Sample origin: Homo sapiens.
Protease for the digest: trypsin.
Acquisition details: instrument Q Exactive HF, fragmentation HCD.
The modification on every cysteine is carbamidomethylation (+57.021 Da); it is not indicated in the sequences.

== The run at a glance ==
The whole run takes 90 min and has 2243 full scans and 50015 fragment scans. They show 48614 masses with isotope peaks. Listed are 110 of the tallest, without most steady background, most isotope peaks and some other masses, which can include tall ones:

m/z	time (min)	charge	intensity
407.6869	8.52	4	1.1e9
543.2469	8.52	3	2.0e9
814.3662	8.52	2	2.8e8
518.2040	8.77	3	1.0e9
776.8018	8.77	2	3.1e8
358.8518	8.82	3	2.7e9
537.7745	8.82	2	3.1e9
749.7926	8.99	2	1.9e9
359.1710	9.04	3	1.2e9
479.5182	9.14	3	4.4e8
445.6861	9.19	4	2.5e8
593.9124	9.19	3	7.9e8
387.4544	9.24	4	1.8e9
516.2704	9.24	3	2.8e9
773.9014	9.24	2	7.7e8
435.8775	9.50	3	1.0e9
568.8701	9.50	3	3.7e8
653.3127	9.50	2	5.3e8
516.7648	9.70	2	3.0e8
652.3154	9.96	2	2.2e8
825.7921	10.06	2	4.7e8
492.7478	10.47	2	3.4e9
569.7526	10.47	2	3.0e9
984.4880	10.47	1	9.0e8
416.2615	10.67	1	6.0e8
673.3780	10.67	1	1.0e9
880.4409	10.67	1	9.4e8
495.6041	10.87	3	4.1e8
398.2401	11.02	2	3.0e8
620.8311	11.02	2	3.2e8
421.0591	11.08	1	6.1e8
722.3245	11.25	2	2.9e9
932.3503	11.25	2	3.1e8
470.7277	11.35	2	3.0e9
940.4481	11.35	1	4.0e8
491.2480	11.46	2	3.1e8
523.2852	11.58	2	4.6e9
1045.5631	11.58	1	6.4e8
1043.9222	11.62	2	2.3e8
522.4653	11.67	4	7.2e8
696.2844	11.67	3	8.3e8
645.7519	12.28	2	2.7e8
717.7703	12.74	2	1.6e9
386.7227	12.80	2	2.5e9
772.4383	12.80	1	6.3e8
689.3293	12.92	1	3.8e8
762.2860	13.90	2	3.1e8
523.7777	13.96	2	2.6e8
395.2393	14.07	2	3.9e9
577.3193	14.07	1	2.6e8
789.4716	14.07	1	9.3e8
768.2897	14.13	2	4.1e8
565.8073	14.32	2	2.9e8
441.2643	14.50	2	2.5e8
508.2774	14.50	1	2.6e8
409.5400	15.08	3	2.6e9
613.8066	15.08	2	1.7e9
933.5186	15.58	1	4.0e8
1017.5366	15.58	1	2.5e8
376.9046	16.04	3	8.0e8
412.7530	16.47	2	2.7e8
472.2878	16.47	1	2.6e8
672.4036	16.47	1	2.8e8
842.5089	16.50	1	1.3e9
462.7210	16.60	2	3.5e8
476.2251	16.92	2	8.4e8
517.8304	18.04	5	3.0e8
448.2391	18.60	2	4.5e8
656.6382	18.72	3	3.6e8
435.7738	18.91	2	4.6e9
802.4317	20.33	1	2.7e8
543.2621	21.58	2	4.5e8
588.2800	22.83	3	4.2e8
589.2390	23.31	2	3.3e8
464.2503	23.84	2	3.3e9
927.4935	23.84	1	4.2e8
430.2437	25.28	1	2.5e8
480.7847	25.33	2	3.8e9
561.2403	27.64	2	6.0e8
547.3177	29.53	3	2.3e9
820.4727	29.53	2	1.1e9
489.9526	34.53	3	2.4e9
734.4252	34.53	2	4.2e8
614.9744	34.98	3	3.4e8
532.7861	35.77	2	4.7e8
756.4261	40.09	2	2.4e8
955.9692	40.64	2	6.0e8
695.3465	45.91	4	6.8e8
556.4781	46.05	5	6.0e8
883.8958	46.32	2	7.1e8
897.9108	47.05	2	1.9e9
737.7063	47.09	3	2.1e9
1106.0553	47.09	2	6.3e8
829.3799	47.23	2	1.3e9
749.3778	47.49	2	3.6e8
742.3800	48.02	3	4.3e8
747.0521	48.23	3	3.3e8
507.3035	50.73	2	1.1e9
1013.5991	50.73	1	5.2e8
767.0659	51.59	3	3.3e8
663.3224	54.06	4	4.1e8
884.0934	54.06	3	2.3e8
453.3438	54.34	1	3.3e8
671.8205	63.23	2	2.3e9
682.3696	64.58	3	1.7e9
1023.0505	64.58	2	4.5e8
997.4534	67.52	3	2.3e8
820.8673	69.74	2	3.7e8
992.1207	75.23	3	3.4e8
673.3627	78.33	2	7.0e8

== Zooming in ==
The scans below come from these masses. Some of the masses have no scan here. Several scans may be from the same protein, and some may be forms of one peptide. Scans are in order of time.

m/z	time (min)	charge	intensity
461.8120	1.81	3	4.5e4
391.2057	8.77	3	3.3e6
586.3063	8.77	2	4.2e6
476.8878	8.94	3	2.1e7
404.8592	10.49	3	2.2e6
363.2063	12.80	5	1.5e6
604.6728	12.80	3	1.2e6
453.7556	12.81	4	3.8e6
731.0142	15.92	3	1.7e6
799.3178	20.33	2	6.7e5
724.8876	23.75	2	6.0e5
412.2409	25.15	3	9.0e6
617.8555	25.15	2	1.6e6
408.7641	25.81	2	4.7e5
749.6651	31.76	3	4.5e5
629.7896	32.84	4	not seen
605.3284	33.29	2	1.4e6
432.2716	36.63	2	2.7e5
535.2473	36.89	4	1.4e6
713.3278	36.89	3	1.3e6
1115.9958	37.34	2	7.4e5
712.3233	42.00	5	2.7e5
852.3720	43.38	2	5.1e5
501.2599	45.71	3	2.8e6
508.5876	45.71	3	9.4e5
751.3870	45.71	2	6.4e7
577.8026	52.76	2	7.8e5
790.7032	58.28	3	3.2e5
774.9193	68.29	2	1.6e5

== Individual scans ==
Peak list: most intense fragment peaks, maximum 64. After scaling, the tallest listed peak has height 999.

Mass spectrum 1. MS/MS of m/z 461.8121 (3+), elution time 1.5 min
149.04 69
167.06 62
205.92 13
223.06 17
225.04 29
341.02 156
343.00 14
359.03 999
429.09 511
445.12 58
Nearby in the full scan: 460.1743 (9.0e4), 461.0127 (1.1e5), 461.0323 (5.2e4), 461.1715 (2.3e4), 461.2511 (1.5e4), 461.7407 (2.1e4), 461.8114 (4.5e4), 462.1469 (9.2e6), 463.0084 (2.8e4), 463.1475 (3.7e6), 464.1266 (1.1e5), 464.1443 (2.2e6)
Peak annotations: no assignments
Candidate sequences: no reliable match

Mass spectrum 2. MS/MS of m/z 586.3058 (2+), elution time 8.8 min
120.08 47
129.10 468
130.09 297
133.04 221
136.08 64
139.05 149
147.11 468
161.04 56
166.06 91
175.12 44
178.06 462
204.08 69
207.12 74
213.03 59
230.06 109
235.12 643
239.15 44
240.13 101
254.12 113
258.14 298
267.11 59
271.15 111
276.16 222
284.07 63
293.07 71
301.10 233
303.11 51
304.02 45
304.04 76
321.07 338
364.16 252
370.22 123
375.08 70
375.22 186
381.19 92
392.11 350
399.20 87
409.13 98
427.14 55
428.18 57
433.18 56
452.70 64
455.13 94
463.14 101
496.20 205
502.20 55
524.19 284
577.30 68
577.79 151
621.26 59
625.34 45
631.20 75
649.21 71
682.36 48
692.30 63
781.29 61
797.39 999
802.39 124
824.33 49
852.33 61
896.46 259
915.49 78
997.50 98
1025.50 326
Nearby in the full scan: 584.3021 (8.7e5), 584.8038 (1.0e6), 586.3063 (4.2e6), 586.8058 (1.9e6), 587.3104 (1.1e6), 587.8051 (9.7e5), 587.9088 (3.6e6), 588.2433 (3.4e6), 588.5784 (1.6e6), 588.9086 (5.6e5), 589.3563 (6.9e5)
Peak annotations: 147.11 (y1) | 276.16 (y2) | 375.22 (y3) | 802.39 (y8) | 271.15 (b2) | 370.22 (b3) | 625.34 (b6) | 682.36 (b7) | 797.39 (b8) | 399.20 (b8^2+) | 896.46 (b9) | 1025.50 (b10) | 129.10 (y1-H2O) | 130.09 (y1-NH3) | 258.14 (y2-H2O) | 254.12 (b2-NH3) | 997.50 (a10) | 577.30 (prec-H2O^2+) | 577.79 (prec-NH3^2+) | 428.18 (internal PSAGD)
Candidate sequences:
1. NRVPSAGDVEK | very high
Protein: Mitochondrial import receptor subunit TOM34 (TOMM34, Q15785)

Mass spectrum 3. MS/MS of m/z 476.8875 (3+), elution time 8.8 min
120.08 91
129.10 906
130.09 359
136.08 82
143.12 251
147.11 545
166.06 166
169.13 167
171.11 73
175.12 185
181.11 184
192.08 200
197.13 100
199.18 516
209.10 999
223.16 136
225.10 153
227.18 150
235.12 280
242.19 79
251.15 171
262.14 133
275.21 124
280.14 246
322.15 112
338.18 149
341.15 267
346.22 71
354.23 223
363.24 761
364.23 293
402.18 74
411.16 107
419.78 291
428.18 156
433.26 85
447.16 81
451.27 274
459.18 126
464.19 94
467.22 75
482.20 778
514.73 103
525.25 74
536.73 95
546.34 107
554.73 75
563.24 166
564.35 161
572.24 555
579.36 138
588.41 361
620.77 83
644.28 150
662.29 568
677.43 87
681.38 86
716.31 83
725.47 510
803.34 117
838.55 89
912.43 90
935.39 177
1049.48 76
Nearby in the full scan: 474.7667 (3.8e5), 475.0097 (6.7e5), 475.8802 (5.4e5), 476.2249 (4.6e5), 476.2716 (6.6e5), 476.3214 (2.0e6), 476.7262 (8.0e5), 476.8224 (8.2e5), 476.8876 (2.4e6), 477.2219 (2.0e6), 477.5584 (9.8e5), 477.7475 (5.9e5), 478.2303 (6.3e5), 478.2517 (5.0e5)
Peak annotations: 209.10 (b2) | 280.14 (b3) | 482.20 (b5) | 716.31 (b7) | 803.34 (b8) | 402.18 (b8^2+) | 514.73 (b10^2+) | 572.24 (b11^2+) | 620.77 (b12^2+) | 171.11 (y2-H2O) | 464.19 (b5-H2O) | 563.24 (b11-H2O^2+) | 181.11 (a2) | 322.15 (internal PHS) | 341.15 (internal PQD) | 411.16 (internal HASD) | 428.18 (internal SPQD) | 662.29 (internal PHSPQD)
Candidate sequences:
1. AHASDPHSPQDPVA | very high
Protein: Oocyte-expressed protein homolog (OOEP, A6NGQ2)
Likely interfering peptide: ILHSLLKK/2 at m/z 476.32, with 147.11 (y1) | 227.18 (b2) | 275.21 (y2) | 364.23 (b3) | 451.27 (b4) | 564.35 (b5) | 588.41 (y5) | 677.43 (b6) | 725.47 (y6) | 838.55 (y7)

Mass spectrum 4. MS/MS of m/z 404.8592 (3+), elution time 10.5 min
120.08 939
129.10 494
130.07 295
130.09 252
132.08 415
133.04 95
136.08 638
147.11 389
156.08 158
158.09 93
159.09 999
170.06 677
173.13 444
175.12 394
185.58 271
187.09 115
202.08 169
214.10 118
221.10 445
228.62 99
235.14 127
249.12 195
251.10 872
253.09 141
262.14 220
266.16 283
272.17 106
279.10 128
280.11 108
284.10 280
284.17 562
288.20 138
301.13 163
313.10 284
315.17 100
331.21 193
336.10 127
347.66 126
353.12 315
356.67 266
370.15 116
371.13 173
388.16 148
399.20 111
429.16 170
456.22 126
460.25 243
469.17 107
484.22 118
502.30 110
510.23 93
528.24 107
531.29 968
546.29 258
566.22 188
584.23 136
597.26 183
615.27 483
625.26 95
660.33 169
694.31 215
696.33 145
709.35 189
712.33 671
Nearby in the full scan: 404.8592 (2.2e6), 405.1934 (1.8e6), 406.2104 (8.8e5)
Peak annotations: 147.11 (y1) | 284.17 (y2) | 399.20 (y3) | 528.24 (y4) | 615.27 (y5) | 712.33 (y6) | 356.67 (y6^2+) | 301.13 (b2) | 388.16 (b3) | 129.10 (y1-H2O) | 130.09 (y1-NH3) | 266.16 (y2-H2O) | 510.23 (y4-H2O) | 597.26 (y5-H2O) | 694.31 (y6-H2O) | 347.66 (y6-H2O^2+) | 284.10 (b2-NH3) | 370.15 (b3-H2O) | 371.13 (b3-NH3) | 484.22 (b4-NH3) | 315.17 (internal NSL) | 429.16 (internal PSEN(deam)) | 469.17 (internal SEN(deam)H) | 566.22 (internal PSEN(deam)H) | 159.09 (immonium W)
Candidate sequences:
1. WNSLPSEN(deam)HK | very high
Protein: Mitochondrial import receptor subunit TOM34 (TOMM34, Q15785)

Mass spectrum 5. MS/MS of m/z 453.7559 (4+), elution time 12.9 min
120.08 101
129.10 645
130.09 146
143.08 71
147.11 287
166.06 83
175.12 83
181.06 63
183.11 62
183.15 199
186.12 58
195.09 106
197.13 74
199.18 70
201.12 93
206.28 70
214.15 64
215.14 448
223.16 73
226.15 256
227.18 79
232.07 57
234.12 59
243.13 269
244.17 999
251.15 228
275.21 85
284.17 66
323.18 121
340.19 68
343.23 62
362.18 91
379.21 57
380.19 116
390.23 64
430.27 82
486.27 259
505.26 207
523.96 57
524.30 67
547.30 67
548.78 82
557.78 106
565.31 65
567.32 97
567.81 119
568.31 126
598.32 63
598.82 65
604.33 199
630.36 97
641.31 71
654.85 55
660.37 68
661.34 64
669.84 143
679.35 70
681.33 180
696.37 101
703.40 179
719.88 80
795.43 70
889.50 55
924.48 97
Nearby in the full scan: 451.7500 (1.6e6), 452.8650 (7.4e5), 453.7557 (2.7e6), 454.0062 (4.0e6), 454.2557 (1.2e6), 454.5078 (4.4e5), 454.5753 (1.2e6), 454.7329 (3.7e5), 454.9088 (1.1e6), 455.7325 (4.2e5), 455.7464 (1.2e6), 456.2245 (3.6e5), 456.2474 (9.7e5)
Peak annotations: 147.11 (y1) | 244.17 (y2) | 343.23 (y3) | 430.27 (y4) | 567.32 (y5) | 284.17 (y5^2+) | 696.37 (y6) | 795.43 (y7) | 924.48 (y8) | 567.81 (y10^2+) | 660.37 (y12^2+) | 486.27 (y13^3+) | 523.96 (y14^3+) | 243.13 (b2) | 129.10 (y1-H2O) | 130.09 (y1-NH3) | 226.15 (y2-H2O) | 679.35 (y6-NH3) | 215.14 (a2) | 323.18 (internal HGK) | 340.19 (internal PIE) | 362.18 (internal ELH-H2O) | 380.19 (internal ELH) | 524.30 (y14^3+ iso1) | 568.31 (y10^2+ iso1)
Candidate sequences:
1. IELHGKPIEVEHSVPK | very high
Protein: Insulin-like growth factor 2 mRNA-binding protein 3 (IGF2BP3, O00425)
Likely interfering peptide: ACQLSVVVDDKK/3 at m/z 454.58, with 232.07 (b2) | 275.21 (y2) | 390.23 (y3) | 505.26 (y4) | 604.33 (y5) | 703.40 (y6) | 889.50 (y8)

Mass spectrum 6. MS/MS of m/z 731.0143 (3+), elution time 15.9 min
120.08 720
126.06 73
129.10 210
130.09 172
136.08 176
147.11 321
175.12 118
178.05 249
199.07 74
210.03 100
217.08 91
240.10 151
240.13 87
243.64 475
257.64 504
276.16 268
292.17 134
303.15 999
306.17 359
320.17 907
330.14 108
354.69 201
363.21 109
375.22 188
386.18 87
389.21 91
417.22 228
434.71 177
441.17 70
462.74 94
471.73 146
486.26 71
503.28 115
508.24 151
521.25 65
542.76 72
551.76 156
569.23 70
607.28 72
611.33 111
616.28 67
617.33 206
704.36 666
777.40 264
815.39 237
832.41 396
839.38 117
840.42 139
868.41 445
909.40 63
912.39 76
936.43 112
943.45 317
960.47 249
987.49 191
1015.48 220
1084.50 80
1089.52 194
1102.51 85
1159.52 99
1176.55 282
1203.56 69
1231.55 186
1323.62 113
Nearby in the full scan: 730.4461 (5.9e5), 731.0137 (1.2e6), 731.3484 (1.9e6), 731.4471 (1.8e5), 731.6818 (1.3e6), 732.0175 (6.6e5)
Peak annotations: 147.11 (y1) | 276.16 (y2) | 375.22 (y3) | 503.28 (y4) | 617.33 (y5) | 704.36 (y6) | 832.41 (y7) | 960.47 (y8) | 1089.52 (y9) | 1176.55 (y10) | 1323.62 (y11) | 839.38 (y14^2+) | 936.43 (y16^2+) | 320.17 (b2) | 417.22 (b3) | 257.64 (b4^2+) | 611.33 (b5) | 306.17 (b5^2+) | 354.69 (b6^2+) | 868.41 (b7) | 434.71 (b7^2+) | 1015.48 (b8) | 508.24 (b8^2+) | 1102.51 (b9) | 551.76 (b9^2+) | 1231.55 (b10) | 616.28 (b10^2+) | 129.10 (y1-H2O) | 130.09 (y1-NH3) | 486.26 (y4-NH3) | 815.39 (y7-NH3) | 943.45 (y8-NH3) | 471.73 (y8-H2O^2+) | 1159.52 (y10-NH3) | 303.15 (b2-NH3) | 1084.50 (b9-H2O) | 542.76 (b9-H2O^2+) | 607.28 (b10-H2O^2+) | 840.42 (a7) | 987.49 (a8) | 1203.56 (a10) | 199.07 (internal SE-H2O) | 217.08 (internal SE) | 330.14 (internal QSN) | 120.08 (immonium F) | 136.08 (immonium Y)
Candidate sequences:
1. YRPPPPCFSEQQSNQVEK | very high
Protein: Protein PAT1 homolog 2 (PATL2, C9JE40)

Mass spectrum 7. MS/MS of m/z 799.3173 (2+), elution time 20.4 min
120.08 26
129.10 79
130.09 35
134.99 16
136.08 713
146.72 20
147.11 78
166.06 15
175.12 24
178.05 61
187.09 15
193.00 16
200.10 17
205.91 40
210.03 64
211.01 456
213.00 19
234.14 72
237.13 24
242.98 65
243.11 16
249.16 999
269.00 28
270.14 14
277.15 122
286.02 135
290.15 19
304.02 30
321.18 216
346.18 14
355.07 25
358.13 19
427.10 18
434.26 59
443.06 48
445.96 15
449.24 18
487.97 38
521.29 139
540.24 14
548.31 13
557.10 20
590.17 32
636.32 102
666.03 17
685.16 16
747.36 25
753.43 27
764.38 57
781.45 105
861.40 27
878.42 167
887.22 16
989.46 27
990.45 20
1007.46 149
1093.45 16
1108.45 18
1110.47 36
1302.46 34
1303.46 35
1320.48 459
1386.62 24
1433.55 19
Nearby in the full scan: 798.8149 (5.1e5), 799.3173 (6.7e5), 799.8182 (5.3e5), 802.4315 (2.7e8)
Peak annotations: no assignments
Candidate sequences: unassigned

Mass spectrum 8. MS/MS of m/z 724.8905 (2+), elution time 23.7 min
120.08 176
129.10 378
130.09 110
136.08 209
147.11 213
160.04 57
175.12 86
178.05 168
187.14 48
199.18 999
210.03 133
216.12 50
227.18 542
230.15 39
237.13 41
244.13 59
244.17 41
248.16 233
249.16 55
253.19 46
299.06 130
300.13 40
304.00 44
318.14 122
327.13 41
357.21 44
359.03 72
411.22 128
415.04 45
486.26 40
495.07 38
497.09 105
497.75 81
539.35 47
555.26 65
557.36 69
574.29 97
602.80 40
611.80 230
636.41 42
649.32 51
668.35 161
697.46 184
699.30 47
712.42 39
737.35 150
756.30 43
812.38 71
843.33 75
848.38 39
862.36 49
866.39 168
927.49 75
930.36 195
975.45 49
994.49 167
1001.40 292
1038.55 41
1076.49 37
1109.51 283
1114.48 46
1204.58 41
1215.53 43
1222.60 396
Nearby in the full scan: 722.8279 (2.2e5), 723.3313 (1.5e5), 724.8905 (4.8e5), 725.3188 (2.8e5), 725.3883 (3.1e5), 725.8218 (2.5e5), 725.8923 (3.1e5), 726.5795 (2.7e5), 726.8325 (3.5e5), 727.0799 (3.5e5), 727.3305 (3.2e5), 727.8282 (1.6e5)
Peak annotations: 147.11 (y1) | 248.16 (y2) | 411.22 (y3) | 574.29 (y4) | 737.35 (y5) | 866.39 (y6) | 994.49 (y7) | 497.75 (y7^2+) | 1109.51 (y8) | 555.26 (y8^2+) | 1222.60 (y9) | 611.80 (y9^2+) | 668.35 (y10^2+) | 227.18 (b2) | 712.42 (b6) | 1038.55 (b8) | 129.10 (y1-H2O) | 130.09 (y1-NH3) | 230.15 (y2-H2O) | 848.38 (y6-H2O) | 1204.58 (y9-H2O) | 602.80 (y9-H2O^2+) | 199.18 (a2) | 244.13 (internal DK) | 327.13 (internal YY) | 357.21 (internal IDK) | 486.26 (internal IDKE) | 136.08 (immonium Y)
Candidate sequences:
1. IIIDKEYYYTK | very high
Protein: COP9 signalosome complex subunit 6 (COPS6, Q7L5N1)
Likely interfering peptide: FSTIASSYEECR/2 at m/z 725.32, with 175.12 (y1) | 756.30 (y5) | 843.33 (y6) | 930.36 (y7) | 1001.40 (y8) | 1114.48 (y9) | 1215.53 (y10)

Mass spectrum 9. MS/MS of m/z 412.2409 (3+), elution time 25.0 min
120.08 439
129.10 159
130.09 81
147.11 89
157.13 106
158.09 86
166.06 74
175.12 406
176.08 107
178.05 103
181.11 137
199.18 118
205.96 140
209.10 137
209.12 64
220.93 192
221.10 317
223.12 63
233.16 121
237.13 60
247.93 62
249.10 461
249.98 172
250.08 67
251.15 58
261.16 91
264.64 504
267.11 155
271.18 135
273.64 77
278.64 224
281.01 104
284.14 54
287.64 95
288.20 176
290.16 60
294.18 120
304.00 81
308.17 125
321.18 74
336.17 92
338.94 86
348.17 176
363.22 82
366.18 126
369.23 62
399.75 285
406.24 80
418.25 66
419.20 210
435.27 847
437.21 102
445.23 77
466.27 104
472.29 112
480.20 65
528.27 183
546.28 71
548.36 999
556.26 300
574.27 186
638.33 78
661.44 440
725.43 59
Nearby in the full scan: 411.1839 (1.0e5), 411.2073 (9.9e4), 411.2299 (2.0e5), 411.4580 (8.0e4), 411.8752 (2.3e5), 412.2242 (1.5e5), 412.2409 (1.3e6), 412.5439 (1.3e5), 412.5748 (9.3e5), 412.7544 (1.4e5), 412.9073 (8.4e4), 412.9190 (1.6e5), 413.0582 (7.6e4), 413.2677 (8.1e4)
Peak annotations: 175.12 (y1) | 288.20 (y2) | 435.27 (y3) | 548.36 (y4) | 661.44 (y5) | 399.75 (y6^2+) | 369.23 (y9^3+) | 267.11 (b2) | 366.18 (b3) | 437.21 (b4) | 574.27 (b5) | 287.64 (b5^2+) | 158.09 (y1-NH3) | 271.18 (y2-NH3) | 418.25 (y3-NH3) | 249.10 (b2-H2O) | 348.17 (b3-H2O) | 419.20 (b4-H2O) | 556.26 (b5-H2O) | 278.64 (b5-H2O^2+) | 546.28 (a5) | 406.24 (prec-H2O^3+) | 181.11 (internal AH-CO) | 209.10 (internal AH) | 233.16 (internal LF-CO) | 237.13 (internal HV) | 251.15 (internal HL) | 261.16 (internal LF) | 308.17 (internal HVA) | 445.23 (internal HVAH) | 120.08 (immonium F)
Candidate sequences:
1. EHVAHLLFLR | very high
Protein: Alpha-1-acid glycoprotein 2 (ORM2, P19652)

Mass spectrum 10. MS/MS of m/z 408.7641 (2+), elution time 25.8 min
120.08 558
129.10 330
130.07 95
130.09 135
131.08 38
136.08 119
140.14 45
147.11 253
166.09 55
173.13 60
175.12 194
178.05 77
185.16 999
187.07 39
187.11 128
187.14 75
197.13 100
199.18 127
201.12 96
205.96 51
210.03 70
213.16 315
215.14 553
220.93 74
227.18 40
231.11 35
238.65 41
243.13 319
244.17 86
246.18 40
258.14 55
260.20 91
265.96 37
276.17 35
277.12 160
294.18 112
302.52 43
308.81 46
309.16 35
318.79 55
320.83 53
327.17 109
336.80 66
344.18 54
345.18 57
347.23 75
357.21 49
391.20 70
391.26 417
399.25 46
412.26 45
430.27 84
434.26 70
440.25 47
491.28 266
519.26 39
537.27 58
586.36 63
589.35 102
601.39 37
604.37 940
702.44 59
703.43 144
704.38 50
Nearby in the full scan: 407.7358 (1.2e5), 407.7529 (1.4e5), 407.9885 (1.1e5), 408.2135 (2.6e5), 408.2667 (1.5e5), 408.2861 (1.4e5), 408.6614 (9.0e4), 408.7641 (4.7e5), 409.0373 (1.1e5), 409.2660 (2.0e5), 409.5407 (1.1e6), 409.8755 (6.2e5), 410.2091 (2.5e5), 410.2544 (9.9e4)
Peak annotations: 147.11 (y1) | 260.20 (y2) | 347.23 (y3) | 434.26 (y4) | 491.28 (y5) | 604.37 (y6) | 703.43 (y7) | 213.16 (b2) | 129.10 (y1-H2O) | 130.09 (y1-NH3) | 586.36 (y6-H2O) | 185.16 (a2) | 258.14 (internal LGS) | 345.18 (internal LGSS) | 357.21 (internal VLGS)
Candidate sequences:
1. LVLGSSLK | very high
Protein: Glycogenin-1 (GYG1, P46976) (or a close relative)

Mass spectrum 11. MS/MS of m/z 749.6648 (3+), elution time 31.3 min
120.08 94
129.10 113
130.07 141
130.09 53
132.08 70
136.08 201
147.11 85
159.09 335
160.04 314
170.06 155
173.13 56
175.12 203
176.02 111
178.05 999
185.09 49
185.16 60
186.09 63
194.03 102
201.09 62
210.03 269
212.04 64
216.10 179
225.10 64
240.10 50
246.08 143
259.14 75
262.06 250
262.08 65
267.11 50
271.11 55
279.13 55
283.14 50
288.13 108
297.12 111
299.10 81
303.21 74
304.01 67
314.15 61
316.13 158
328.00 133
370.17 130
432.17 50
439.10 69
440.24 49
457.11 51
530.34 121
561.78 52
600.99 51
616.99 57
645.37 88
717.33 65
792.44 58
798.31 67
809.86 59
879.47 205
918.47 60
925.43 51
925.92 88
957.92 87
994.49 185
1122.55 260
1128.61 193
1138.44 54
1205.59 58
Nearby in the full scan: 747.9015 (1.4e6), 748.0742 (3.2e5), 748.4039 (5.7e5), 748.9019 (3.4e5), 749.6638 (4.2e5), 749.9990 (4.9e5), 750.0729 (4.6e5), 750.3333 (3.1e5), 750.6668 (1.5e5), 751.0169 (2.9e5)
Peak annotations: 175.12 (y1) | 303.21 (y2) | 530.34 (y4) | 645.37 (y5) | 792.44 (y6) | 879.47 (y7) | 440.24 (y7^2+) | 994.49 (y8) | 1122.55 (y10) | 561.78 (y10^2+) | 809.86 (y14^2+) | 316.13 (b2) | 1205.59 (y11-CH4SO) | 957.92 (y17-NH3^2+) | 798.31 (b7-NH3) | 288.13 (a2) | 314.15 (internal QGQ) | 120.08 (immonium F) | 136.08 (immonium Y) | 159.09 (immonium W)
Candidate sequences:
1. WEQGQADYM(ox)GADSFDNIKR | very high
Protein: Glycogenin-1 (GYG1, P46976)

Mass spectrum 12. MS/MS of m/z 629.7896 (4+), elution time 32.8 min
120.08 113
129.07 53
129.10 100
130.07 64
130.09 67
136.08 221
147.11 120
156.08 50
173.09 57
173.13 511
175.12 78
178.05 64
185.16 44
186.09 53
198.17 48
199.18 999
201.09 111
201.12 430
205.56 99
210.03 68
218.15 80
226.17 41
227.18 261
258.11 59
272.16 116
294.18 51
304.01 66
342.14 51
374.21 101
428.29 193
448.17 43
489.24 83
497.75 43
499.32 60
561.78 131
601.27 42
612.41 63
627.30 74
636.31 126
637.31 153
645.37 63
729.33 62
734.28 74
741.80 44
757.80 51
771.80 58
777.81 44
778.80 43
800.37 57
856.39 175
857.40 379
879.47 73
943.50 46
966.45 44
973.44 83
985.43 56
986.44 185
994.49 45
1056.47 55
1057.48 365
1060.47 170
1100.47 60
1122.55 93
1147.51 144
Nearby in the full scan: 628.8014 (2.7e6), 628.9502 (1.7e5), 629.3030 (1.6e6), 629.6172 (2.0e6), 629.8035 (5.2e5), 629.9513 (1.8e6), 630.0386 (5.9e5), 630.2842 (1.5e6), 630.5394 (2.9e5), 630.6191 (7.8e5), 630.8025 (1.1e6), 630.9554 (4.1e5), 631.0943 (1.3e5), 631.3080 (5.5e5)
Against scan 11, the neutral mass is about 269.16 Da heavier. Shared peaks include scan 11's y1, y5, y7, y8, y10 and y10^2+.
Peak annotations: 175.12 (y1) | 645.37 (y5) | 879.47 (y7) | 994.49 (y8) | 497.75 (y8^2+) | 1122.55 (y10) | 561.78 (y10^2+) | 627.30 (y11^2+) | 601.27 (b4) | 729.33 (b5) | 985.43 (b8) | 1100.47 (b9) | 489.24 (y8-NH3^2+) | 120.08 (immonium F) | 136.08 (immonium Y)
Candidate sequences:
1. ERWEQGQADYMGADSFDNIKR | very high
Protein: Glycogenin-1 (GYG1, P46976)
Likely interfering peptide: SLAEGYFDAAGR/2 at m/z 628.80, with 201.12 (b2) | 272.16 (b3) | 374.21 (y4) | 636.31 (y6) | 856.39 (y8) | 1056.47 (y10)

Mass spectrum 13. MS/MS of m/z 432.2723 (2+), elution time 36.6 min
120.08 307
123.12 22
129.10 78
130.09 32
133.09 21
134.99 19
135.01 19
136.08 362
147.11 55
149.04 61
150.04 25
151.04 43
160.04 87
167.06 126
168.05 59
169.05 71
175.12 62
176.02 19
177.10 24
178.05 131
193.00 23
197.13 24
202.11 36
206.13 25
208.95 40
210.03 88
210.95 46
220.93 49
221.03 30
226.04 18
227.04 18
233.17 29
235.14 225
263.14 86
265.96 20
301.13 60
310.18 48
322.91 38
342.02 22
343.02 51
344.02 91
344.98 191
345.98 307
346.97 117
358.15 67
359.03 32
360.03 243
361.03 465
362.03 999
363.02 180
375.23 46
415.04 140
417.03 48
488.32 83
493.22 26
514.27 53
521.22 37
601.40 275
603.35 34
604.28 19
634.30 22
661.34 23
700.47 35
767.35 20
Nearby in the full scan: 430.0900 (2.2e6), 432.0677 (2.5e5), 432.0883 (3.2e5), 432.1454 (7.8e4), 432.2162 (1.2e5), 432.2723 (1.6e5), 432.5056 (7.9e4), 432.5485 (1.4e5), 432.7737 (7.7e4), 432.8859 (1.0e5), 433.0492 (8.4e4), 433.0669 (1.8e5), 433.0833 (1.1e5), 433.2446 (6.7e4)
Peak annotations: 175.12 (y1) | 375.23 (y3) | 488.32 (y4) | 601.40 (y5) | 700.47 (y6) | 263.14 (b2) | 235.14 (a2) | 136.08 (immonium Y)
Candidate sequences:
1. YVLLSIR | very high
Protein: Prolyl endopeptidase (PREP, P48147)

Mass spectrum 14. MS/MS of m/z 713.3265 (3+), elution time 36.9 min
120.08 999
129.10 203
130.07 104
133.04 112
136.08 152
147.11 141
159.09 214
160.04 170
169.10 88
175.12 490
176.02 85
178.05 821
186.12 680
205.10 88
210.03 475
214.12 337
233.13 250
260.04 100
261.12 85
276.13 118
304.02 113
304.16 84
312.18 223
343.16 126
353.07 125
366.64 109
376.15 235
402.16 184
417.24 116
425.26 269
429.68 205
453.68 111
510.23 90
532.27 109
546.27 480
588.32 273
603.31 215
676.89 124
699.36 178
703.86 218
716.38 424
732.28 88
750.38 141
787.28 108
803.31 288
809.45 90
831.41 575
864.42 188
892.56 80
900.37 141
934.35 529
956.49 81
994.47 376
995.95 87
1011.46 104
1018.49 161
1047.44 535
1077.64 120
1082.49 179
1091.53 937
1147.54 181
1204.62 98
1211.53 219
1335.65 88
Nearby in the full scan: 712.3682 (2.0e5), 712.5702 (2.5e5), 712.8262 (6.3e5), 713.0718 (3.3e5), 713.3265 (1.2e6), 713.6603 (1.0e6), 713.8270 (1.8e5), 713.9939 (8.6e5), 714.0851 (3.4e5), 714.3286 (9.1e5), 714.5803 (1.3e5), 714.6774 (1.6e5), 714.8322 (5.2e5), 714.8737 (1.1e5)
Peak annotations: 175.12 (y1) | 312.18 (y2) | 425.26 (y3) | 588.32 (y4) | 716.38 (y5) | 831.41 (y6) | 994.47 (y7) | 1091.53 (y8) | 546.27 (y8^2+) | 1204.62 (y9) | 1335.65 (y10) | 995.95 (y16^2+) | 205.10 (b2) | 732.28 (b6) | 366.64 (b6^2+) | 803.31 (b7) | 402.16 (b7^2+) | 934.35 (b8) | 1047.44 (b9) | 699.36 (y5-NH3) | 233.13 (internal PY-CO) | 261.12 (internal PY) | 376.15 (internal PYD) | 120.08 (immonium F) | 133.04 (immonium C(cam)) | 136.08 (immonium Y)
Candidate sequences:
1. FGCETHAMLPYDQYLHR | very high
Protein: Glucose-6-phosphate isomerase (GPI, P06744)

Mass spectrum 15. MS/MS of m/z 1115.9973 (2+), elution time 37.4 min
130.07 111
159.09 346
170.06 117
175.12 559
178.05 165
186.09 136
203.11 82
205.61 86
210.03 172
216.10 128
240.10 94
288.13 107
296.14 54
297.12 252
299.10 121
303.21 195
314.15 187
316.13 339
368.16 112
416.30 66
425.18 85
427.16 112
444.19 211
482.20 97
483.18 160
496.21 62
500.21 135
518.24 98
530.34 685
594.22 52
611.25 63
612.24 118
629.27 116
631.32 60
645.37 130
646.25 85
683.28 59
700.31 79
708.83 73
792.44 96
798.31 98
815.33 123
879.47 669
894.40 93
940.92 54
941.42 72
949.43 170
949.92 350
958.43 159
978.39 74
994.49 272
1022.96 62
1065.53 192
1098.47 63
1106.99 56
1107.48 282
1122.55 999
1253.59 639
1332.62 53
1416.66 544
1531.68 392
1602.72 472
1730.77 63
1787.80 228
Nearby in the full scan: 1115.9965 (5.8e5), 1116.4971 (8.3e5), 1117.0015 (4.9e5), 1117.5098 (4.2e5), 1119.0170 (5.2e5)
Against scan 11, this peptide measures about 15.99 Da lighter. Shared peaks include that scan's y1, y2, y4, y5, y6, y7, y8 and y10.
Peak annotations: 175.12 (y1) | 303.21 (y2) | 416.30 (y3) | 530.34 (y4) | 645.37 (y5) | 792.44 (y6) | 879.47 (y7) | 994.49 (y8) | 1065.53 (y9) | 1122.55 (y10) | 1253.59 (y11) | 1416.66 (y12) | 708.83 (y12^2+) | 1531.68 (y13) | 1602.72 (y14) | 1730.77 (y15) | 1787.80 (y16) | 894.40 (y16^2+) | 958.43 (y17^2+) | 1022.96 (y18^2+) | 316.13 (b2) | 444.19 (b3) | 629.27 (b5) | 700.31 (b6) | 815.33 (b7) | 978.39 (b8) | 949.43 (y17-H2O^2+) | 949.92 (y17-NH3^2+) | 427.16 (b3-NH3) | 612.24 (b5-NH3) | 683.28 (b6-NH3) | 798.31 (b7-NH3) | 288.13 (a2) | 1106.99 (prec-H2O^2+) | 1107.48 (prec-NH3^2+) | 186.09 (internal QG) | 314.15 (internal QGQ) | 159.09 (immonium W)
Candidate sequences:
1. WEQGQADYMGADSFDNIKR | very high
Protein: Glycogenin-1 (GYG1, P46976)

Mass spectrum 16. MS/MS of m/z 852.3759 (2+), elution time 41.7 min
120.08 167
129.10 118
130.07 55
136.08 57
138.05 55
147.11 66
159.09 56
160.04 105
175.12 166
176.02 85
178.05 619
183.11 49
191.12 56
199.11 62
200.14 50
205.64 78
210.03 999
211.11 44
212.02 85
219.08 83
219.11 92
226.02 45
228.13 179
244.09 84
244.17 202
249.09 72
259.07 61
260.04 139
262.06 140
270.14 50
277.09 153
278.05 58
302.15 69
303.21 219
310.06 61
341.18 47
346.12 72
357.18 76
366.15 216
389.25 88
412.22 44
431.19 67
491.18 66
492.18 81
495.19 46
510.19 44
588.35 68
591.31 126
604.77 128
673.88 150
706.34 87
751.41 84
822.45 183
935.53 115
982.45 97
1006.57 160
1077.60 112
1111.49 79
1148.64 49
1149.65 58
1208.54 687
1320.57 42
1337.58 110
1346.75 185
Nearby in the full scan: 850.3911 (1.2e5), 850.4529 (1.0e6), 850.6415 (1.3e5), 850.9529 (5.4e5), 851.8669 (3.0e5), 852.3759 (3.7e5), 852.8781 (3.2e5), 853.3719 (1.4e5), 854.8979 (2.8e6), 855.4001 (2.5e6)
Peak annotations: 175.12 (y1) | 389.25 (y3) | 591.31 (y5) | 706.34 (y6) | 982.45 (y8) | 1111.49 (y9) | 1208.54 (y10) | 604.77 (y10^2+) | 1337.58 (y11) | 219.11 (b2) | 366.15 (b3) | 495.19 (b4) | 1320.57 (y11-NH3) | 302.15 (b3-CH4SO) | 431.19 (b4-CH4SO) | 191.12 (a2) | 120.08 (immonium F)
Candidate sequences:
1. FAM(ox)EPEEFDSDTLR selected as M+1 | high
Protein: Protein disulfide-isomerase A4 (PDIA4, P13667)

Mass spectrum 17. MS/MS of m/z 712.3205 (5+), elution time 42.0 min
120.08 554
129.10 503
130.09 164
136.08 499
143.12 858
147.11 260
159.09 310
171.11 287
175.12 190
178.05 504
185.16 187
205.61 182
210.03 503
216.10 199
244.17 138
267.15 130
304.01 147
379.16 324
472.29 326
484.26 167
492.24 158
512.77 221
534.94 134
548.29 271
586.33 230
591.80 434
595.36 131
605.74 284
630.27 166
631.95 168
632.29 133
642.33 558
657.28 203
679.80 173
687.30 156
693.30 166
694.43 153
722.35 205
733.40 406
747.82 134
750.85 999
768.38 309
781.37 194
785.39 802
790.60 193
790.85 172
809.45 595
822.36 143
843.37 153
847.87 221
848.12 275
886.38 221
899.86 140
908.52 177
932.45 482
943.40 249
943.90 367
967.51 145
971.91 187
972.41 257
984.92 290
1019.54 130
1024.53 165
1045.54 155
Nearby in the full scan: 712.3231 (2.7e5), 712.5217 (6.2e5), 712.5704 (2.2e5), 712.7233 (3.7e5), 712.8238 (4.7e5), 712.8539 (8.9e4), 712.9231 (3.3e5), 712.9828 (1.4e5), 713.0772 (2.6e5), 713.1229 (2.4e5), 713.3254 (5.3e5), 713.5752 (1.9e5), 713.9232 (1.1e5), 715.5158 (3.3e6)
Peak annotations: 175.12 (y1) | 472.29 (y4) | 586.33 (y5) | 733.40 (y6) | 967.51 (y8) | 484.26 (y8^2+) | 1024.53 (y9) | 512.77 (y9^2+) | 548.29 (y10^2+) | 591.80 (y11^2+) | 642.33 (y12^2+) | 722.35 (y13^2+) | 750.85 (y14^2+) | 171.11 (b2) | 781.37 (b14^2+) | 886.38 (b16^2+) | 943.40 (b17^2+) | 984.92 (b18-H2O^2+) | 143.12 (a2) | 244.17 (a3) | 216.10 (internal SAG) | 120.08 (immonium F) | 943.90 (b17^2+ iso1)
Candidate sequences:
1. GLTEGLHGFHVHEFGDNTAGCTSAGPHFNPLSR plus a calcium ion in place of two protons (+37.947 Da), site not determined | low
Protein: Superoxide dismutase [Cu-Zn] (SOD1, P00441), if the peptide is right

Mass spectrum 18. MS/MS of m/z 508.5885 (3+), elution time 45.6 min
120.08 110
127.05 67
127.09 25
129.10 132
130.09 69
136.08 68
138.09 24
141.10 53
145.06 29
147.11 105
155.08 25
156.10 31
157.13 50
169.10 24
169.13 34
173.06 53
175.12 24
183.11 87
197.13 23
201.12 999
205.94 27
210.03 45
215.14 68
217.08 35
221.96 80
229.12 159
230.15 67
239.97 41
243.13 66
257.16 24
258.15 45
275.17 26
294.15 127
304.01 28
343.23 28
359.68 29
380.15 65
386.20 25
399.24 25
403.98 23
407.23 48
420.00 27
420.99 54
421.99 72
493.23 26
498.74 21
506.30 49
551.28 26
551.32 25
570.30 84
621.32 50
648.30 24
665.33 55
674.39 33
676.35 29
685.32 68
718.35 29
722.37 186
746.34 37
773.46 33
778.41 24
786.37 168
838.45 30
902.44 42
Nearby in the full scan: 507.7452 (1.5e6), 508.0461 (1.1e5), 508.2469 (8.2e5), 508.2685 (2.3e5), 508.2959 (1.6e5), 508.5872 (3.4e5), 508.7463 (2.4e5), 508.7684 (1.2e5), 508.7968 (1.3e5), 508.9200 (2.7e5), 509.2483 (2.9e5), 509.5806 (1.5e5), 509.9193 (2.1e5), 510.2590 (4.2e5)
Peak annotations: no assignments
Candidate sequences: none found

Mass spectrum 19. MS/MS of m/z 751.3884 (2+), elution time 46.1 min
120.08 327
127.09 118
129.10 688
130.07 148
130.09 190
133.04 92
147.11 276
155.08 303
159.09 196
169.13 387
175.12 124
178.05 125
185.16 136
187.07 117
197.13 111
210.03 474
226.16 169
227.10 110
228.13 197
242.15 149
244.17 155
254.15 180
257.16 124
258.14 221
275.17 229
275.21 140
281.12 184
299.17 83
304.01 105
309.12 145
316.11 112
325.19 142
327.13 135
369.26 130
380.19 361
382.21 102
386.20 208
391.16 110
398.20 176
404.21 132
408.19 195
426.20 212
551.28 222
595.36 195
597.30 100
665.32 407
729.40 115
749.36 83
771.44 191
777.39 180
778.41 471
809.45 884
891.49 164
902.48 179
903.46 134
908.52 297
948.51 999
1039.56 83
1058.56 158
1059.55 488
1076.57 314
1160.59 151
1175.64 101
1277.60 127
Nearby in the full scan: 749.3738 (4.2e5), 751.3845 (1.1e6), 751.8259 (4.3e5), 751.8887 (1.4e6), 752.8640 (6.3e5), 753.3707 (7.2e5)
Peak annotations: 147.11 (y1) | 275.17 (y2) | 404.21 (y3) | 551.28 (y4) | 665.32 (y5) | 778.41 (y6) | 891.49 (y7) | 948.51 (y8) | 1076.57 (y9) | 1175.64 (y10) | 327.13 (b4) | 426.20 (b5) | 129.10 (y1-H2O) | 130.09 (y1-NH3) | 257.16 (y2-H2O) | 258.14 (y2-NH3) | 386.20 (y3-H2O) | 1058.56 (y9-H2O) | 1059.55 (y9-NH3) | 309.12 (b4-H2O) | 408.19 (b5-H2O) | 398.20 (a5) | 254.15 (internal GPV) | 299.17 (internal QGI) | 325.19 (internal PVQ) | 382.21 (internal GPVQ) | 391.16 (internal NFE) | 120.08 (immonium F)
Candidate sequences:
1. GDGPVQGIINFEQK | very high
Protein: Superoxide dismutase [Cu-Zn] (SOD1, P00441)

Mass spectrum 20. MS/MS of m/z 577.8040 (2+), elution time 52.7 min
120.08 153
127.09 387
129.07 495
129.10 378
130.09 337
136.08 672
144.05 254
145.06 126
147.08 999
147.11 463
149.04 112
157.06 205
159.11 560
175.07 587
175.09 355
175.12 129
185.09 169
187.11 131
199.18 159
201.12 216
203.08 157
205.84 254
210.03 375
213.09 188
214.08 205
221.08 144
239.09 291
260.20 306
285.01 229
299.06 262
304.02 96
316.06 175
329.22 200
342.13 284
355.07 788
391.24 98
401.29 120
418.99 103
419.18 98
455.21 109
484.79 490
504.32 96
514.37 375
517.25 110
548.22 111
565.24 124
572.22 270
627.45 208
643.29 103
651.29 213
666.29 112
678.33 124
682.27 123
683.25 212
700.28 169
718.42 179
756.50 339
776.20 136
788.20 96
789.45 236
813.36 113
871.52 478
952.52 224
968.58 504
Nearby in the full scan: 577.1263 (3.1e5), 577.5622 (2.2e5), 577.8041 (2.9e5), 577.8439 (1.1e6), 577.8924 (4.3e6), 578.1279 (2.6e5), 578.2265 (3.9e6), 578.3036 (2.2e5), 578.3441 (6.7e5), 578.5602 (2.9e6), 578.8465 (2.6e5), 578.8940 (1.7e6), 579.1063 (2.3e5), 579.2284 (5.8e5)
Peak annotations: 147.11 (y1) | 260.20 (y2) | 391.24 (y3) | 504.32 (y4) | 718.42 (y6) | 789.45 (y7) | 952.52 (y8) | 203.08 (b2) | 651.29 (b6) | 129.10 (y1-H2O) | 130.09 (y1-NH3) | 419.18 (b4-H2O) | 175.09 (a2) | 136.08 (immonium Y)
Candidate sequences:
1. AMYAVDLMLK | very high
Protein: Tubulin--tyrosine ligase-like protein 12 (TTLL12, Q14166)
Likely interfering peptide: SVPDEIILLR/2 at m/z 577.84, with 175.12 (y1) | 187.11 (b2) | 401.29 (y3) | 514.37 (y4) | 627.45 (y5) | 756.50 (y6) | 871.52 (y7) | 968.58 (y8)

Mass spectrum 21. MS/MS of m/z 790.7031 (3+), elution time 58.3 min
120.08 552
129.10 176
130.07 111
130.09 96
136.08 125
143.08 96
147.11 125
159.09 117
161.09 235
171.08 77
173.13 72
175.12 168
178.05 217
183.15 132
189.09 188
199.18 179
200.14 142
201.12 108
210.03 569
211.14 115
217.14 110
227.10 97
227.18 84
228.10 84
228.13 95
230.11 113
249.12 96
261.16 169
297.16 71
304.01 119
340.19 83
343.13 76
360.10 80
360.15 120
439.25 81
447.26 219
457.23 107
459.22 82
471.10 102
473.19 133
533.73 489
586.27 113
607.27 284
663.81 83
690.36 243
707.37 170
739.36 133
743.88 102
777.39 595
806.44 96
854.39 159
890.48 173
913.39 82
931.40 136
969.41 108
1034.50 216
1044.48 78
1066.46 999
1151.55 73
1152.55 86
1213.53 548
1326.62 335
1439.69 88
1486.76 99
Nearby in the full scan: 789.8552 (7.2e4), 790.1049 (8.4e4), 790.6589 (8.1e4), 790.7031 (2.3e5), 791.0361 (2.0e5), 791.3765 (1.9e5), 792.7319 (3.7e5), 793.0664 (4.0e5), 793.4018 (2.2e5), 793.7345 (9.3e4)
Peak annotations: 175.12 (y1) | 739.36 (y5) | 854.39 (y6) | 969.41 (y7) | 1066.46 (y8) | 533.73 (y8^2+) | 1213.53 (y9) | 607.27 (y9^2+) | 1326.62 (y10) | 663.81 (y10^2+) | 1439.69 (y11) | 189.09 (b2) | 360.15 (b4) | 459.22 (b5) | 931.40 (b9) | 1044.48 (b10) | 171.08 (b2-H2O) | 228.10 (b3-H2O) | 343.13 (b4-NH3) | 913.39 (b9-H2O) | 161.09 (a2) | 199.18 (internal LI-CO) | 227.18 (internal LI) | 360.10 (internal EDD) | 457.23 (internal DDLI) | 473.19 (internal EDDL) | 120.08 (immonium F)
Candidate sequences:
1. TSGNVEDDLIIFPDDCEFKR | very high
Protein: Proteasomal ubiquitin receptor ADRM1 (ADRM1, Q16186)

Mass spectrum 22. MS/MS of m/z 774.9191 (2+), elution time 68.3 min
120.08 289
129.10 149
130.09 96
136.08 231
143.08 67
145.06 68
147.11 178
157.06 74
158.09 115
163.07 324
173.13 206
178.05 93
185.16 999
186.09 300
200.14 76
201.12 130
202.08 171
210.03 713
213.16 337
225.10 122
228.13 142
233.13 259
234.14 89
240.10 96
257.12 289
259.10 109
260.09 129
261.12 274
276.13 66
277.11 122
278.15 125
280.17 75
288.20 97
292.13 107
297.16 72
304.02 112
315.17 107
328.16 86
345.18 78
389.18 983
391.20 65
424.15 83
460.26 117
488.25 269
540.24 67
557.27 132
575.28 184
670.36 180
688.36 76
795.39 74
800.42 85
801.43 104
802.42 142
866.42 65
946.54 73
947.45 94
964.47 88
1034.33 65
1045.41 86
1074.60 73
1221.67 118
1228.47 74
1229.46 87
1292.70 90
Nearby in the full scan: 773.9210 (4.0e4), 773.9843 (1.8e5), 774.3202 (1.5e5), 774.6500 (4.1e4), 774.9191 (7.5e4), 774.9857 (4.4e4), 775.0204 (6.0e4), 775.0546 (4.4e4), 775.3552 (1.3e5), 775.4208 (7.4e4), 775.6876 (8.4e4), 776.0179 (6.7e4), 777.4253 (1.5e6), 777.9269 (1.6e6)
Peak annotations: 147.11 (y1) | 946.54 (y8) | 1074.60 (y9) | 1221.67 (y10) | 1292.70 (y11) | 186.09 (b2) | 257.12 (b3) | 328.16 (b4) | 129.10 (y1-H2O) | 130.09 (y1-NH3) | 240.10 (b3-NH3) | 158.09 (a2) | 120.08 (immonium F)
Candidate sequences:
1. NAAAFQETLETLIK | high
Protein: Glypican-5 (GPC5, P78333)

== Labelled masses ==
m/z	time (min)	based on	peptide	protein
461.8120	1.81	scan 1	no label	-
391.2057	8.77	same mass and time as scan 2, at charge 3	NRVPSAGDVEK	TOMM34
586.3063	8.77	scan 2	NRVPSAGDVEK	TOMM34
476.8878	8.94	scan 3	AHASDPHSPQDPVA	OOEP
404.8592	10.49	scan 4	WNSLPSEN(deam)HK	TOMM34
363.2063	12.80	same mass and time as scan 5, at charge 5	IELHGKPIEVEHSVPK	IGF2BP3
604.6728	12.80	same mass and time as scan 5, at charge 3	IELHGKPIEVEHSVPK	IGF2BP3
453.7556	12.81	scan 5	IELHGKPIEVEHSVPK	IGF2BP3
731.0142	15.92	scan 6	YRPPPPCFSEQQSNQVEK	PATL2
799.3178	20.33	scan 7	no label	-
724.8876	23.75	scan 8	IIIDKEYYYTK	COPS6
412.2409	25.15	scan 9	EHVAHLLFLR	ORM2
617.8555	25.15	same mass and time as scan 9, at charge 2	EHVAHLLFLR	ORM2
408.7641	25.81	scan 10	LVLGSSLK	GYG1 (or a close relative)
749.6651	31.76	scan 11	WEQGQADYM(ox)GADSFDNIKR	GYG1
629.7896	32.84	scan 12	ERWEQGQADYMGADSFDNIKR	GYG1
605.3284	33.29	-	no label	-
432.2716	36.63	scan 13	YVLLSIR	PREP
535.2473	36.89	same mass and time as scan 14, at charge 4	FGCETHAMLPYDQYLHR	GPI
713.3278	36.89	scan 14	FGCETHAMLPYDQYLHR	GPI
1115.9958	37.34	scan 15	WEQGQADYMGADSFDNIKR	GYG1
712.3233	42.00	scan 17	GLTEGLHGFHVHEFGDNTAGCTSAGPHFNPLSR with a calcium ion in place of two protons (+37.947 Da) (unlocalised) (only a guess)	SOD1, if the peptide is right
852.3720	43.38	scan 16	FAM(ox)EPEEFDSDTLR selected as M+1	PDIA4
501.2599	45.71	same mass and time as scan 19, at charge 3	GDGPVQGIINFEQK	SOD1
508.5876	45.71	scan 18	no label	-
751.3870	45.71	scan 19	GDGPVQGIINFEQK	SOD1
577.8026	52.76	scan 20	AMYAVDLMLK	TTLL12
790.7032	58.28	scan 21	TSGNVEDDLIIFPDDCEFKR	ADRM1
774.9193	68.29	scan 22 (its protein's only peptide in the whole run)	NAAAFQETLETLIK	GPC5 (rests on one peptide)

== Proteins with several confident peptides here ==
- Scans 2 and 4: 2 peptides of Mitochondrial import receptor subunit TOM34 (TOMM34, Q15785). These scans cover residues 158-167 and 182-192 of its 309 residues.
- Scans 10, 11, 12 and 15: 3 peptides of Glycogenin-1 (GYG1, P46976). These scans cover residues 20-27 and 323-343 of its 350 residues. 1 of the peptides could also come from a close relative.